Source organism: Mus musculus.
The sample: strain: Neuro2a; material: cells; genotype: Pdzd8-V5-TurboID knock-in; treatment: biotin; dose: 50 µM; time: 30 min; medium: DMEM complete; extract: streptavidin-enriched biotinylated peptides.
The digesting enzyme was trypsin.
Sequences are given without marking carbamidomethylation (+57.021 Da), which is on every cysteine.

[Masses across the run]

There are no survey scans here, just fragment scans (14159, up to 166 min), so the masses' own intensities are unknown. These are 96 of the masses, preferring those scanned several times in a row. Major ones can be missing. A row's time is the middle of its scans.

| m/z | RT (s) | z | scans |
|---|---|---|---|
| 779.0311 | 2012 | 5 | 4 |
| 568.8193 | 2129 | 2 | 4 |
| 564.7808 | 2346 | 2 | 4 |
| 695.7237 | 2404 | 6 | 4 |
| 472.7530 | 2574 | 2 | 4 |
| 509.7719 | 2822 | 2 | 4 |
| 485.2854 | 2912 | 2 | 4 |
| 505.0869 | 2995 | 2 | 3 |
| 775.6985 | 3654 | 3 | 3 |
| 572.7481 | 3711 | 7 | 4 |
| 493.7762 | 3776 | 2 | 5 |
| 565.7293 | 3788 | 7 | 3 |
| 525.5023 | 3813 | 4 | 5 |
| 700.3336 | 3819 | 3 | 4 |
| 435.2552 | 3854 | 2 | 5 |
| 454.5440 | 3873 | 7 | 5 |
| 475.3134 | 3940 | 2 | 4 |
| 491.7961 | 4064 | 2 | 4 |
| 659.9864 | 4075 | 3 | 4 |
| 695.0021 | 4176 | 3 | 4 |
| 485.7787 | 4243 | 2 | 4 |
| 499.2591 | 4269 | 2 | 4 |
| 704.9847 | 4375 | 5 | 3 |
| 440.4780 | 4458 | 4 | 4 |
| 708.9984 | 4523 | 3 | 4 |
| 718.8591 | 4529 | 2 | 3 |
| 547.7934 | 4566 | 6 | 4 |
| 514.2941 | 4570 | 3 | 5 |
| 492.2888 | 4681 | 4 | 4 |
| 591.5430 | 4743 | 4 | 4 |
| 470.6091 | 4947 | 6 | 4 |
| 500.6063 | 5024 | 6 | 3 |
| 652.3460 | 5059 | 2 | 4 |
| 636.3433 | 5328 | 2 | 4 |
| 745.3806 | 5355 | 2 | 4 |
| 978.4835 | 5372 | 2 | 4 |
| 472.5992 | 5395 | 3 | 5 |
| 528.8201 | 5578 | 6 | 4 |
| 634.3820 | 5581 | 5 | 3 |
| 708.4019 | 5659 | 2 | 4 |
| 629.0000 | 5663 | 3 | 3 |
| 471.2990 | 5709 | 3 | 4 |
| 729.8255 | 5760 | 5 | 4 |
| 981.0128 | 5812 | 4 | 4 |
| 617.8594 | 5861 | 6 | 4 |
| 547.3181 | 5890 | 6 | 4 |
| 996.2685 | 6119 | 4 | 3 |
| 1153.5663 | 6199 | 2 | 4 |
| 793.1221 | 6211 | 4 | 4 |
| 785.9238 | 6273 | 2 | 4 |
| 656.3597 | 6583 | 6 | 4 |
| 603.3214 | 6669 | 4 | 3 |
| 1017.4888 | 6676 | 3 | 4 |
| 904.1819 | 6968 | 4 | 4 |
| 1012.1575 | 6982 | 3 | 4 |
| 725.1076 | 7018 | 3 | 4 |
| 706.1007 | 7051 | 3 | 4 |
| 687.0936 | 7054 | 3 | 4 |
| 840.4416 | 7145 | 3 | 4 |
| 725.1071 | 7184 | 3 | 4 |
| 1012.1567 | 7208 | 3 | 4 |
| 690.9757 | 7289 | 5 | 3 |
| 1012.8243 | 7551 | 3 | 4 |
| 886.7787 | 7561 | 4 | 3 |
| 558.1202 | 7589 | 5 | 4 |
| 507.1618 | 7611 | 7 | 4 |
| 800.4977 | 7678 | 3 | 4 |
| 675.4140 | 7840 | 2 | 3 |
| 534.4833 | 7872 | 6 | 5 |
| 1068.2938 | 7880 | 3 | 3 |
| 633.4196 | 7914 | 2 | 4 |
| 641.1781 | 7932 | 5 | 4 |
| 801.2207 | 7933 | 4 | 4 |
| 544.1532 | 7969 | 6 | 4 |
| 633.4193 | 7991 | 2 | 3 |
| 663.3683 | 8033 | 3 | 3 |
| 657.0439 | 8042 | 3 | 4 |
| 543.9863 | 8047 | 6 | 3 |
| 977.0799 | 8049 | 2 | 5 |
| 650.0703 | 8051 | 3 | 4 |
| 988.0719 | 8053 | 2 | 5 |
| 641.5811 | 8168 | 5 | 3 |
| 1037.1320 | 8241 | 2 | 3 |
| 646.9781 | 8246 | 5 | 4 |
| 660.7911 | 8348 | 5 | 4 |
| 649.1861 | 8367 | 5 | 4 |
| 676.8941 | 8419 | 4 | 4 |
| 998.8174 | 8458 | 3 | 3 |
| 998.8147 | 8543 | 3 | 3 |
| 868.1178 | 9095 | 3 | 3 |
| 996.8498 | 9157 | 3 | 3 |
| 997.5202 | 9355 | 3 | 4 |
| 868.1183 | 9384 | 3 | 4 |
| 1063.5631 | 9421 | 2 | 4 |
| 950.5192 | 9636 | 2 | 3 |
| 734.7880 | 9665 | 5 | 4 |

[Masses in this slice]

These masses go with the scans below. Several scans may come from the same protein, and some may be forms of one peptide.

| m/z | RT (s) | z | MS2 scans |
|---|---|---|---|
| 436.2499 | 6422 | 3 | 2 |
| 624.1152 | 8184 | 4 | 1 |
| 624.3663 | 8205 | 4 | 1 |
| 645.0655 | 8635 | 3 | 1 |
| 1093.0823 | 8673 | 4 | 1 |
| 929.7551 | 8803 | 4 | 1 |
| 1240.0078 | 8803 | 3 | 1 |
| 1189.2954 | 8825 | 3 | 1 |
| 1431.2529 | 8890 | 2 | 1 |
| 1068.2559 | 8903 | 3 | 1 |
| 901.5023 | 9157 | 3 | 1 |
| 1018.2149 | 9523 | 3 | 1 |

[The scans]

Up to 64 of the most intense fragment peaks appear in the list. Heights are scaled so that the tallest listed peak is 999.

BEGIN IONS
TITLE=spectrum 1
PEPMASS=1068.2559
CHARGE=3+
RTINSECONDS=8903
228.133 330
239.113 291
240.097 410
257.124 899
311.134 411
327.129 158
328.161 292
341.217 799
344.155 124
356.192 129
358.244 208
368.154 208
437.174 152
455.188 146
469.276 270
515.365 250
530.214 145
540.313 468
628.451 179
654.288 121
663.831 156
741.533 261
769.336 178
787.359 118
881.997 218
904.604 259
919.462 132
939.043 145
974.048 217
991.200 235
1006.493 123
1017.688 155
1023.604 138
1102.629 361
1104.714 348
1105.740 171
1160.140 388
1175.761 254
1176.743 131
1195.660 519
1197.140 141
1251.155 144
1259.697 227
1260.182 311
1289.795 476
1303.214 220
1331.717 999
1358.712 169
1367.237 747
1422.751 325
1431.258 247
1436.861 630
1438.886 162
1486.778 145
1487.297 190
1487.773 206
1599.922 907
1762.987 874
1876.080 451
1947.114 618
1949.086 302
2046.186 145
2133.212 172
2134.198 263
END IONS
Fragment annotation: y4 = 515.365 | y5 +L = 628.451 | y6 +L = 741.533 | y7 +Y = 904.604 | y8 +L = 1017.688 | y9 +S = 1104.714 | y10 +A = 1175.761 | y11 +N = 1289.795 | y12 +F = 1436.861 | y13 +Y = 1599.922 | y14 +Y = 1762.987 | y14(2+) = 881.997 | y15 +L = 1876.080 | y16 +A = 1947.114 | y16(2+) = 974.048 | y17 +V = 2046.186 | y17(2+) = 1023.604 | y18 +S = 2133.212 | y19(2+) +A = 1102.629 | y20(2+) +D = 1160.140 | y21(2+) +A = 1195.660 | y22(2+) +Q = 1259.697 | y23(2+) +S = 1303.214 | y24(2+) +G = 1331.717 | y25(2+) +A = 1367.237 | y26(2+) +Q = 1431.258 | b3 +LVQ = 341.217 | b4 +Q = 469.276 | b5 +A = 540.313 | y25-NH3(2+) = 1358.712 | y26-NH3(2+) = 1422.751 | y27-NH3(2+) = 1486.778 | internal-VQ = 228.133 | internal-QQ = 257.124 | internal-QQA = 328.161 | internal-QAGS = 344.155 | internal-VQQ = 356.192 | y18 13C = 2134.198
Suggested sequence: LVQQAGSQADASVALYYFNASLYLLRVLK as its M+1 isotope
Confidence: 99%

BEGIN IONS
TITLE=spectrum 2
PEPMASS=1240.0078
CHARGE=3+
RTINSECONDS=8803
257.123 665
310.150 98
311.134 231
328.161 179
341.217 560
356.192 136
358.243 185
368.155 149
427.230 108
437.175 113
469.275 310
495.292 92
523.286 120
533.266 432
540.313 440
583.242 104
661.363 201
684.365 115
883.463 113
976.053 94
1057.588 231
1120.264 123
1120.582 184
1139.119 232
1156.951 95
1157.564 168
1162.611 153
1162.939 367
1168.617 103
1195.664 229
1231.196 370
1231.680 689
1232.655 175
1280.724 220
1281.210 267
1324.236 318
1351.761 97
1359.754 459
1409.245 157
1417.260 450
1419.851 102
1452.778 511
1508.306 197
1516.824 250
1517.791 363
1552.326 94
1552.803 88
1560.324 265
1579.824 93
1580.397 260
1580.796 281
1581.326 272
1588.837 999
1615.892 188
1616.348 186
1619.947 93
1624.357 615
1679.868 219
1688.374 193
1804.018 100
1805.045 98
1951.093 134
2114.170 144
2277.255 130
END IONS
Fragment annotation: y5 = 533.266 | y6 +K = 661.363 | y16 = 1804.018 | y17 +F = 1951.093 | y17(2+) = 976.053 | y18 +Y = 2114.170 | y18(2+) = 1057.588 | y19 +Y = 2277.255 | y19(2+) = 1139.119 | y20(2+) +L = 1195.664 | y22(2+) +VA = 1280.724 | y23(2+) +S = 1324.236 | y24(2+) +A = 1359.754 | y25(2+) +D = 1417.260 | y26(2+) +A = 1452.778 | y27(2+) +Q = 1516.824 | y28(2+) +S = 1560.324 | y29(2+) +G = 1588.837 | y30(2+) +A = 1624.357 | y31(2+) +Q = 1688.374 | y32(3+) +Q = 1168.617 | b3 +LVQ = 341.217 | b4 +Q = 469.275 | b5 +A = 540.313 | b7 +GS = 684.365 | b9 +QA = 883.463 | y27-NH3(2+) = 1508.306 | y29-H2O(2+) = 1579.824 | y31-NH3(2+) = 1679.868 | b5-NH3 = 523.286 | internal-QQ = 257.123 | internal-QQA = 328.161 | internal-VQQ = 356.192 | internal-VQQA = 427.230
Suggested sequence: LVQQAGSQADASVALYYFNASLYLLRVLKGNTNK as its M+2 isotope
Confidence: 99%

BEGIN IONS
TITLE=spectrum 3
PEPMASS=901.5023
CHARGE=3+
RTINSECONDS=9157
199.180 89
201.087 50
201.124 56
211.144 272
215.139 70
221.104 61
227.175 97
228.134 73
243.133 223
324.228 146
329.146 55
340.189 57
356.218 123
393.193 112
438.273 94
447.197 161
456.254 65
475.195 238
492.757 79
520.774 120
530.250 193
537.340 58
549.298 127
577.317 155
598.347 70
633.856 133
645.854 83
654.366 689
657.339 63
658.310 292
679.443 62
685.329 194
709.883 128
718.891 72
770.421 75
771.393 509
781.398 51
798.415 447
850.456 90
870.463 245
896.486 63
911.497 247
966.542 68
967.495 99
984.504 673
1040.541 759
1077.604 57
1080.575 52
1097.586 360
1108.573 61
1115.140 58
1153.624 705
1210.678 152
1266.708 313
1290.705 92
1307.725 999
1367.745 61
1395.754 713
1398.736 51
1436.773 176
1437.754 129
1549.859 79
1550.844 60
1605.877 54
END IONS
Fragment annotation: y3 +SMR = 393.193 | y4 +H = 530.250 | y5 +Q = 658.310 | y6 +I = 771.393 | y7 +V = 870.463 | y8 +N = 984.504 | y8(2+) = 492.757 | y9 +L = 1097.586 | y9(2+) = 549.298 | y10 +L = 1210.678 | y11 +P = 1307.725 | y11(2+) = 654.366 | y12 +E = 1436.773 | y12(2+) = 718.891 | y13 +L = 1549.859 | y15(2+) +EL = 896.486 | b4 = 475.195 | b6 +PL = 685.329 | b7 +I = 798.415 | b8 +L = 911.497 | b8(2+) = 456.254 | b9 +E = 1040.541 | b9(2+) = 520.774 | b10 +L = 1153.624 | b10(2+) = 577.317 | b11 +L = 1266.708 | b11(2+) = 633.856 | b12 +E = 1395.754 | b14 +PL = 1605.877 | b17(2+) +LNV = 966.542 | y11-NH3 = 1290.705 | y11-NH3(2+) = 645.854 | y12-H2O(2+) = 709.883 | a4 = 447.197 | a6 = 657.339 | a7 = 770.421 | internal-LI-CO = 199.180 | internal-PL = 211.144 | internal-LE-CO = 215.139 | internal-LI = 227.175 | internal-LN = 228.134 | internal-LE = 243.133 | internal-PLI = 324.228 | internal-LEP = 340.189 | internal-ILE = 356.218 | internal-PLLN = 438.273 | internal-PLLNV = 537.340 | internal-PLILEL = 679.443
Suggested sequence: (-17.03)-QPEHPLILELLEPLLNVIQHSMR
Confidence: 90%

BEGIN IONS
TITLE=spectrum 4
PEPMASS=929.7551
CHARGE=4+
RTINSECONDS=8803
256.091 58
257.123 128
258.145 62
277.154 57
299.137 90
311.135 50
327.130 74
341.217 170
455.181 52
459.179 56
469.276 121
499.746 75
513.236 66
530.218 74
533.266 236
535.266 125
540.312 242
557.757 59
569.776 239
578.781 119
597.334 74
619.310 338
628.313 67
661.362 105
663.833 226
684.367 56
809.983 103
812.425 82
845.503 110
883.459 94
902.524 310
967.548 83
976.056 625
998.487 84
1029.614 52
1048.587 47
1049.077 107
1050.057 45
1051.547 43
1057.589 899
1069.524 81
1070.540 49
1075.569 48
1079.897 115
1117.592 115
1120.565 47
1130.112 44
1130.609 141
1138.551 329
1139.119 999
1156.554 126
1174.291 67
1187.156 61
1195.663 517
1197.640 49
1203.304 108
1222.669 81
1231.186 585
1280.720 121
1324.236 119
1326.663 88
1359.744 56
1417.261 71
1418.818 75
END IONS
Fragment annotation: y5 = 533.266 | y6 +K = 661.362 | y9 +RVL = 1029.614 | y14(2+) = 809.983 | y15(2+) +A = 845.503 | y16(2+) +N = 902.524 | y17(2+) +F = 976.056 | y18(2+) +Y = 1057.589 | y19(2+) +Y = 1139.119 | y20(2+) +L = 1195.663 | y21(2+) +A = 1231.186 | y22(2+) +V = 1280.720 | y23(2+) +S = 1324.236 | y24(2+) +A = 1359.744 | y25(2+) +D = 1417.261 | b3 +LVQ = 341.217 | b4 +Q = 469.276 | b5 +A = 540.312 | b6 +G = 597.334 | b7 +S = 684.367 | b8 +Q = 812.425 | b9 +A = 883.459 | b10 +D = 998.487 | b11 +A = 1069.524 | b12 +S = 1156.554 | b14 +VA = 1326.663 | y17-NH3(2+) = 967.548 | y18-H2O(2+) = 1048.587 | y18-NH3(2+) = 1049.077 | y19-H2O(2+) = 1130.112 | y19-NH3(2+) = 1130.609 | y20-NH3(2+) = 1187.156 | y21-NH3(2+) = 1222.669 | b12-H2O = 1138.551 | internal-QQ = 257.123 | internal-ASV = 258.145 | internal-LY = 277.154 | internal-YY-CO = 299.137 | internal-YY = 327.130
Suggested sequence: LVQQAGSQADASVALYYFNASLYLLRVLKGNTNK
Confidence: 99%

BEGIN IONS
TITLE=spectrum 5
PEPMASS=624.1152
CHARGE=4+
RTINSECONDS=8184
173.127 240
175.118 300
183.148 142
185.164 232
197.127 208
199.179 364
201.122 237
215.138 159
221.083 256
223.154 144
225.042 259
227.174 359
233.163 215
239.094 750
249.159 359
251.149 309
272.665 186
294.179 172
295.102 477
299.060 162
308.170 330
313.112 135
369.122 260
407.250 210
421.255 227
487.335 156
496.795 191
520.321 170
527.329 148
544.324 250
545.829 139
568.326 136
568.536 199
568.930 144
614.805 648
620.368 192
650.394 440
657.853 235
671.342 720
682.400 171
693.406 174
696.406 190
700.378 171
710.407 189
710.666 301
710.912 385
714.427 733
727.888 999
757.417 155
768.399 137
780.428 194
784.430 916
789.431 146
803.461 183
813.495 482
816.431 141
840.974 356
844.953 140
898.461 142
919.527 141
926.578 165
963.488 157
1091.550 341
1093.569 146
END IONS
Fragment annotation: y2 +FK = 294.179 | y4 +HI = 544.324 | y4(2+) = 272.665 | y6 +GL = 714.427 | y7 +V = 813.495 | y7(2+) = 407.250 | y8 +L = 926.578 | b9 = 963.488 | b10 +Q = 1091.550 | b11(2+) +H = 614.805 | b12(2+) +L = 671.342 | b13(2+) +L = 727.888 | b14(2+) +L = 784.430 | b15(2+) +L = 840.974 | internal-GLH = 308.170 | internal-GLHI = 421.255
Suggested sequence: SSETRAIAFQHLLLLVGLHIFK
Confidence: 99%

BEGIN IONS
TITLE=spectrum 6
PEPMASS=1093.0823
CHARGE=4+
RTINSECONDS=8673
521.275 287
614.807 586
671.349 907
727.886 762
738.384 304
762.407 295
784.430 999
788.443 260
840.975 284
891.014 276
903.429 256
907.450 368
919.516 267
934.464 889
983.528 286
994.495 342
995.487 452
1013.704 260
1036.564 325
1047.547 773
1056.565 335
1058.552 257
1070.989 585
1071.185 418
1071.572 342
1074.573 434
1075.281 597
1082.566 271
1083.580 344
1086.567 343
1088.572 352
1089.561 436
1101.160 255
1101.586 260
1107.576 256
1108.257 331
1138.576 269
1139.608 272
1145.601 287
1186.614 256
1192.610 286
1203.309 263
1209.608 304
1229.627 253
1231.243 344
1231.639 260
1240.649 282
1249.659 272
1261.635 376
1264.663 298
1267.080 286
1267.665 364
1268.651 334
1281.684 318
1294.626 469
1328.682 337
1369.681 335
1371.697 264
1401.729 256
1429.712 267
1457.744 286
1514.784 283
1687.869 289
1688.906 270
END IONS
Fragment annotation: y4 = 521.275 | y6 +IQ = 762.407 | y8 +GD = 934.464 | y9 +L = 1047.547 | y11 +DV = 1261.635 | y16(2+) = 903.429 | y21(2+) = 1209.608 | y23(2+) +GL = 1294.626 | b11(2+) = 614.807 | b12(2+) +L = 671.349 | b13(2+) +L = 727.886 | b14(2+) +L = 784.430 | b15(2+) +L = 840.975 | b29(3+) = 1074.573 | b30(3+) +V = 1107.576
Suggested sequence: SSETRAIAFQHLLLLVGLHIFKSPAESCDVLGDIQTCIK as its M+2 isotope
Confidence: 90%

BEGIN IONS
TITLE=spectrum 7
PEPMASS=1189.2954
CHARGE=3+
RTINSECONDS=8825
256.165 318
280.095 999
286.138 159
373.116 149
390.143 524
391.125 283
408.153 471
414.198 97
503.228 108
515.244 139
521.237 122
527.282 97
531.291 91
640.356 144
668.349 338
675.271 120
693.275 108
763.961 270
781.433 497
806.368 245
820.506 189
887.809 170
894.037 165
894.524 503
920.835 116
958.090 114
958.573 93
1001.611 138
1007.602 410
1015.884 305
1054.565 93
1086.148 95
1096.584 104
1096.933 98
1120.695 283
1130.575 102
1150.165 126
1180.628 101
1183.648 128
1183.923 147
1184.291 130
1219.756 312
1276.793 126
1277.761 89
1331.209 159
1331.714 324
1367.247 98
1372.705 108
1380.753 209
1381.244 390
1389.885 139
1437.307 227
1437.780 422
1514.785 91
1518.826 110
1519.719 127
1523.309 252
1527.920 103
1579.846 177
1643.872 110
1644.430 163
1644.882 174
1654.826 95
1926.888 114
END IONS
Fragment annotation: y2 +TC = 280.095 | y3 +Q = 408.153 | y4 +I = 521.237 | y6 +GD = 693.275 | y7 +L = 806.368 | b3 +AIA = 256.165 | b5 +FQ = 531.291 | b6 +H = 668.349 | b7 +L = 781.433 | b8 +L = 894.524 | b9 +L = 1007.602 | b10 +L = 1120.695 | b11 +V = 1219.756 | b14(2+) +GLH = 763.961 | b15(2+) +I = 820.506 | b16(2+) +F = 894.037 | b17(2+) +K = 958.090 | b18(2+) +S = 1001.611 | b21(2+) +PAE = 1150.165 | b24(2+) +SCD = 1331.209 | b25(2+) +V = 1380.753 | b26(2+) +L = 1437.307 | b28(2+) +GD = 1523.309 | b29(2+) +I = 1579.846 | b30(2+) +Q = 1643.872 | y3-H2O = 390.143 | y3-NH3 = 391.125 | y4-H2O = 503.228 | y6-H2O = 675.271 | b28-NH3(2+) = 1514.785 | a6 = 640.356 | internal-LGD = 286.138 | internal-GDIQ = 414.198 | b24(2+) 13C = 1331.714 | b25(2+) 13C = 1381.244
Suggested sequence: AIAFQHLLLLVGLHIFKSPAESCDVLGDIQTC
Confidence: 99%

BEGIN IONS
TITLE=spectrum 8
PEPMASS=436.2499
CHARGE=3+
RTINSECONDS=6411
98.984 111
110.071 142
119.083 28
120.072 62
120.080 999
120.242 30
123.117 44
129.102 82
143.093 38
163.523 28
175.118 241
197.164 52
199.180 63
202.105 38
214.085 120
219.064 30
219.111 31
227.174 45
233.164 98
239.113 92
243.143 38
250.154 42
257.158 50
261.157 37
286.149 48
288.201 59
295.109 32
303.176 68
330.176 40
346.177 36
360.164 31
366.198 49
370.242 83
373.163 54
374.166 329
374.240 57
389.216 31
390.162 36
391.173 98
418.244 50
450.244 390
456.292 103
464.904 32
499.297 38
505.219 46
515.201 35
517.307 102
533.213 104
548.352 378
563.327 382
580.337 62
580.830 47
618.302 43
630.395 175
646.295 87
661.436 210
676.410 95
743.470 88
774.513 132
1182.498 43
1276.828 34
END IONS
Fragment annotation: y1 +R = 175.118 | y2 +L = 288.201 | y4 +LF = 548.352 | y5 +I = 661.436 | y6 +L = 774.513 | y7(2+) +H = 456.292 | y9(2+) +M(+15.99)T = 580.337 | b2 +FM(+15.99) = 295.109 | b4 +TH = 533.213 | b5 +L = 646.295 | y3-NH3 = 418.244 | b4-H2O = 515.201 | a4 = 505.219 | a5 = 618.302 | internal-LI-CO = 199.180 | internal-LI = 227.174 | internal-LF-CO = 233.164 | internal-TH = 239.113 | internal-LF = 261.157 | internal-ILF = 374.240 | immonium H = 110.071 | immonium F = 120.080
Suggested sequence: FM(+15.99)THLILFLR
Confidence: 99%

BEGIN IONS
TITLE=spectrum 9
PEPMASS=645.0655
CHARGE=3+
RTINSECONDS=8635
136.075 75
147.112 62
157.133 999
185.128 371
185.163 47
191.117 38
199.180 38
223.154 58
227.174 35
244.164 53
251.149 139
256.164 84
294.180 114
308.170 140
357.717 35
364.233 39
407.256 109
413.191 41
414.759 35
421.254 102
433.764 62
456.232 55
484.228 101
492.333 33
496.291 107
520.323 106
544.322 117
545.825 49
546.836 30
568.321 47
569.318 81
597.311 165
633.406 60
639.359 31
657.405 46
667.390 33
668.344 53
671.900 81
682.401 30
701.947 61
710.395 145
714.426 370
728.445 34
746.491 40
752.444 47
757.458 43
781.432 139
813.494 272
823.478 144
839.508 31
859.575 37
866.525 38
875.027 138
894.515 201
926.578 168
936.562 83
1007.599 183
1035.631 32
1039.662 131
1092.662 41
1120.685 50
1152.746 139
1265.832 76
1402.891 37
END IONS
Against scan 5, the neutral mass is about 560.26 Da lighter. Recurring here: that scan's y2, y4, y6, y7 and y8.
Fragment annotation: y1 +K = 147.112 | y2 +F = 294.180 | y4 +HI = 544.322 | y5 +L = 657.405 | y6 +G = 714.426 | y6(2+) = 357.717 | y7 +V = 813.494 | y8 +L = 926.578 | y9 +L = 1039.662 | y10 +L = 1152.746 | y11 +L = 1265.832 | y12 +H = 1402.891 | y12(2+) = 701.947 | y14(2+) +FQ = 839.508 | y15(2+) +A = 875.027 | b2 +AI = 185.128 | b3 +A = 256.164 | b6 +FQH = 668.344 | b7 +L = 781.432 | b8 +L = 894.515 | b9 +L = 1007.599 | b10 +L = 1120.685 | y13-NH3(2+) = 757.458 | a2 = 157.133 | a8 = 866.525 | internal-LL-CO = 199.180 | internal-HL-CO = 223.154 | internal-LL = 227.174 | internal-HL = 251.149 | internal-GLH = 308.170 | internal-HLL = 364.233 | internal-FQH = 413.191 | internal-GLHI = 421.254 | internal-AFQH = 484.228
Suggested sequence: AIAFQHLLLLVGLHIFK
Confidence: 99%

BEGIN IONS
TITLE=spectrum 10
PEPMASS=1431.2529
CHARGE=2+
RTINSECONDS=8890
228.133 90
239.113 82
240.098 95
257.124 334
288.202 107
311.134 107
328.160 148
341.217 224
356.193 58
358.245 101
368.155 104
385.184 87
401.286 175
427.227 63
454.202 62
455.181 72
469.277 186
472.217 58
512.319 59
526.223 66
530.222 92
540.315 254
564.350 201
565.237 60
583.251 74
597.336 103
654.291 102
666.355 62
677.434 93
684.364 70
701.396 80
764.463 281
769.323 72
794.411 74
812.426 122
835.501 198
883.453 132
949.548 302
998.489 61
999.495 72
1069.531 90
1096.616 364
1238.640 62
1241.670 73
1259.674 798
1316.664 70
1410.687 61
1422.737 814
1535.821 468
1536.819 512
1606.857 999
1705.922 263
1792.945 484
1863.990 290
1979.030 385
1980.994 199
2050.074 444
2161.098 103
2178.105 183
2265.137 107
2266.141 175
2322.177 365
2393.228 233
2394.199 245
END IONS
Compared with scan 4, this peptide measures about 854.50 Da lighter. The peaks in common include that scan's b4, b5, b6, b7, b8, b9, b10 and b11.
Fragment annotation: y2 +LR = 288.202 | y3 +L = 401.286 | y4 +Y = 564.350 | y5 +L = 677.434 | y6 +S = 764.463 | y7 +A = 835.501 | y8 +N = 949.548 | y9 +F = 1096.616 | y10 +Y = 1259.674 | y11 +Y = 1422.737 | y12 +L = 1535.821 | y13 +A = 1606.857 | y14 +V = 1705.922 | y15 +S = 1792.945 | y16 +A = 1863.990 | y17 +D = 1979.030 | y18 +A = 2050.074 | y19 +Q = 2178.105 | y20 +S = 2265.137 | y21 +G = 2322.177 | y22 +A = 2393.228 | b3 +LVQ = 341.217 | b4 +Q = 469.277 | b5 +A = 540.315 | b6 +G = 597.336 | b7 +S = 684.364 | b8 +Q = 812.426 | b9 +A = 883.453 | b10 +D = 998.489 | b11 +A = 1069.531 | y10-H2O = 1241.670 | y19-NH3 = 2161.098 | y24-NH3(2+) = 1316.664 | b7-H2O = 666.355 | b8-H2O = 794.411 | a5 = 512.319 | internal-VQ = 228.133 | internal-QQ = 257.124 | internal-QQA = 328.160 | internal-VQQ = 356.193 | internal-QQAG = 385.184 | internal-VQQA = 427.227 | b10 13C = 999.495 | y12 13C = 1536.819 | y20 13C = 2266.141
Suggested sequence: LVQQAGSQADASVALYYFNASLYLLR
Confidence: 99%

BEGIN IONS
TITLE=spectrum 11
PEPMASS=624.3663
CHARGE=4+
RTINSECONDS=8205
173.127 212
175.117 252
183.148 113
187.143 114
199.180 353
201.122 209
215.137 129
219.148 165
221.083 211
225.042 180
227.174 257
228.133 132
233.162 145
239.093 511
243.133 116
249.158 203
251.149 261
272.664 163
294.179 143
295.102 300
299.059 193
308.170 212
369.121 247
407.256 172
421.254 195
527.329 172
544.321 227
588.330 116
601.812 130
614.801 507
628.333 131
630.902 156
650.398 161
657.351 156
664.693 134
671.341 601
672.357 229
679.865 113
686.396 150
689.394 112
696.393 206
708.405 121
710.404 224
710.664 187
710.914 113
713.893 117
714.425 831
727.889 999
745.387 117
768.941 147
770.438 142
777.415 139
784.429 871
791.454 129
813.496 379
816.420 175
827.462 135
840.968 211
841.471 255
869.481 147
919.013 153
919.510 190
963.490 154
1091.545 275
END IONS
Fragment annotation: y2 +FK = 294.179 | y4 +HI = 544.321 | y4(2+) = 272.664 | y6 +GL = 714.425 | y7 +V = 813.496 | y7(2+) = 407.256 | b7 = 745.387 | b8 +A = 816.420 | b9 +F = 963.490 | b10 +Q = 1091.545 | b11(2+) +H = 614.801 | b12(2+) +L = 671.341 | b13(2+) +L = 727.889 | b14(2+) +L = 784.429 | b15(2+) +L = 840.968 | b17(2+) +VG = 919.013 | b19(3+) +LH = 696.393 | internal-LL-CO = 199.180 | internal-LL = 227.174 | internal-HL = 251.149 | internal-GLH = 308.170 | internal-GLHI = 421.254 | b15(2+) 13C = 841.471 | b17(2+) 13C = 919.510
Suggested sequence: SSETRAIAFQHLLLLVGLHIFK as its M+1 isotope
Confidence: 99%

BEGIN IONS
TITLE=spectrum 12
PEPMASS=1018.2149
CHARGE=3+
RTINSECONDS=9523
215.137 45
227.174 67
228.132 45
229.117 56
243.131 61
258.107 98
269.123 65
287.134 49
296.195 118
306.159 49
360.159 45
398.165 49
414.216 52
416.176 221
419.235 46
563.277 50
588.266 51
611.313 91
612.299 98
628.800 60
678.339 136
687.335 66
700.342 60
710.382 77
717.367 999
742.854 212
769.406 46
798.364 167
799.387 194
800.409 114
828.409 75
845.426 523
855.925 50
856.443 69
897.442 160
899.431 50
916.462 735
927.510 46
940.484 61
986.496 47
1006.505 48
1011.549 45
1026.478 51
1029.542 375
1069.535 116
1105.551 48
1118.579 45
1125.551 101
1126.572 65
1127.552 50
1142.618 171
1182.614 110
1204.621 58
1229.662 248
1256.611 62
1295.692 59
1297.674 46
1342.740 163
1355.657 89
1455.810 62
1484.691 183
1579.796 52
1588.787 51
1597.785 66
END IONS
Fragment annotation: y2 +MR = 306.159 | y3 +L = 419.235 | y6 +PSN = 717.367 | y7 +Q = 845.426 | y8 +A = 916.462 | y9 +L = 1029.542 | y10 +L = 1142.618 | y11 +S = 1229.662 | y12 +L = 1342.740 | y13 +L = 1455.810 | b3 +ASQ = 287.134 | b4 +E = 416.176 | b6 +PV = 612.299 | b7 +W = 798.364 | b8 +V = 897.442 | b9 +E = 1026.478 | b10 +V = 1125.551 | b12 +MV = 1355.657 | b13 +E = 1484.691 | b14 +I = 1597.785 | y6-NH3 = 700.342 | y7-NH3 = 828.409 | y7-H2O(2+) = 414.216 | y8-NH3 = 899.431 | y9-H2O = 1011.549 | b3-H2O = 269.123 | b4-H2O = 398.165 | internal-EI-CO = 215.137 | internal-IL = 227.174 | internal-NL = 228.132 | internal-VE = 229.117 | internal-EI = 243.131 | internal-QE = 258.107 | internal-EVM = 360.159 | internal-PVWVE = 611.313 | internal-PVWVEV = 710.382
Suggested sequence: ASQEPVWVEVMVEILLSLLAQPSNLMR
Confidence: 99%

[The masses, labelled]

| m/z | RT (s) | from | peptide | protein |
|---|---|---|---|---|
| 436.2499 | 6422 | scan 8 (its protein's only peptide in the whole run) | FM(+15.99)THLILFLR | Nup107 (rests on one peptide) |
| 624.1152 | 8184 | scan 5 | SSETRAIAFQHLLLLVGLHIFK | Mybbp1a |
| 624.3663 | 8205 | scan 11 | SSETRAIAFQHLLLLVGLHIFK as its M+1 isotope | Mybbp1a |
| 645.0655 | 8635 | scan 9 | AIAFQHLLLLVGLHIFK | Mybbp1a |
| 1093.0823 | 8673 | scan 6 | SSETRAIAFQHLLLLVGLHIFKSPAESCDVLGDIQTCIK as its M+2 isotope | Mybbp1a |
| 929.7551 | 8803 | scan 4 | LVQQAGSQADASVALYYFNASLYLLRVLKGNTNK | Mybbp1a |
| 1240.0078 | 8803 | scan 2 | LVQQAGSQADASVALYYFNASLYLLRVLKGNTNK as its M+2 isotope | Mybbp1a |
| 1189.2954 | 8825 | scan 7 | AIAFQHLLLLVGLHIFKSPAESCDVLGDIQTC | Mybbp1a |
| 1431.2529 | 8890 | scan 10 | LVQQAGSQADASVALYYFNASLYLLR | Mybbp1a |
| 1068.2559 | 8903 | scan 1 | LVQQAGSQADASVALYYFNASLYLLRVLK as its M+1 isotope | Mybbp1a |
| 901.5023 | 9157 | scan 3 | (-17.03)-QPEHPLILELLEPLLNVIQHSMR | Mybbp1a |
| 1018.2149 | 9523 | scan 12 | ASQEPVWVEVMVEILLSLLAQPSNLMR | Mybbp1a |

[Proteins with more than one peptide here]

- Scans 1, 2, 3, 4, 5, 6, 7, 9, 10, 11 and 12: 9 peptides of Myb-binding protein 1A (Mybbp1a, Q7TPV4). These scans cover residues 585-623, 639-665, 838-860 and 907-940 of its 1344 residues.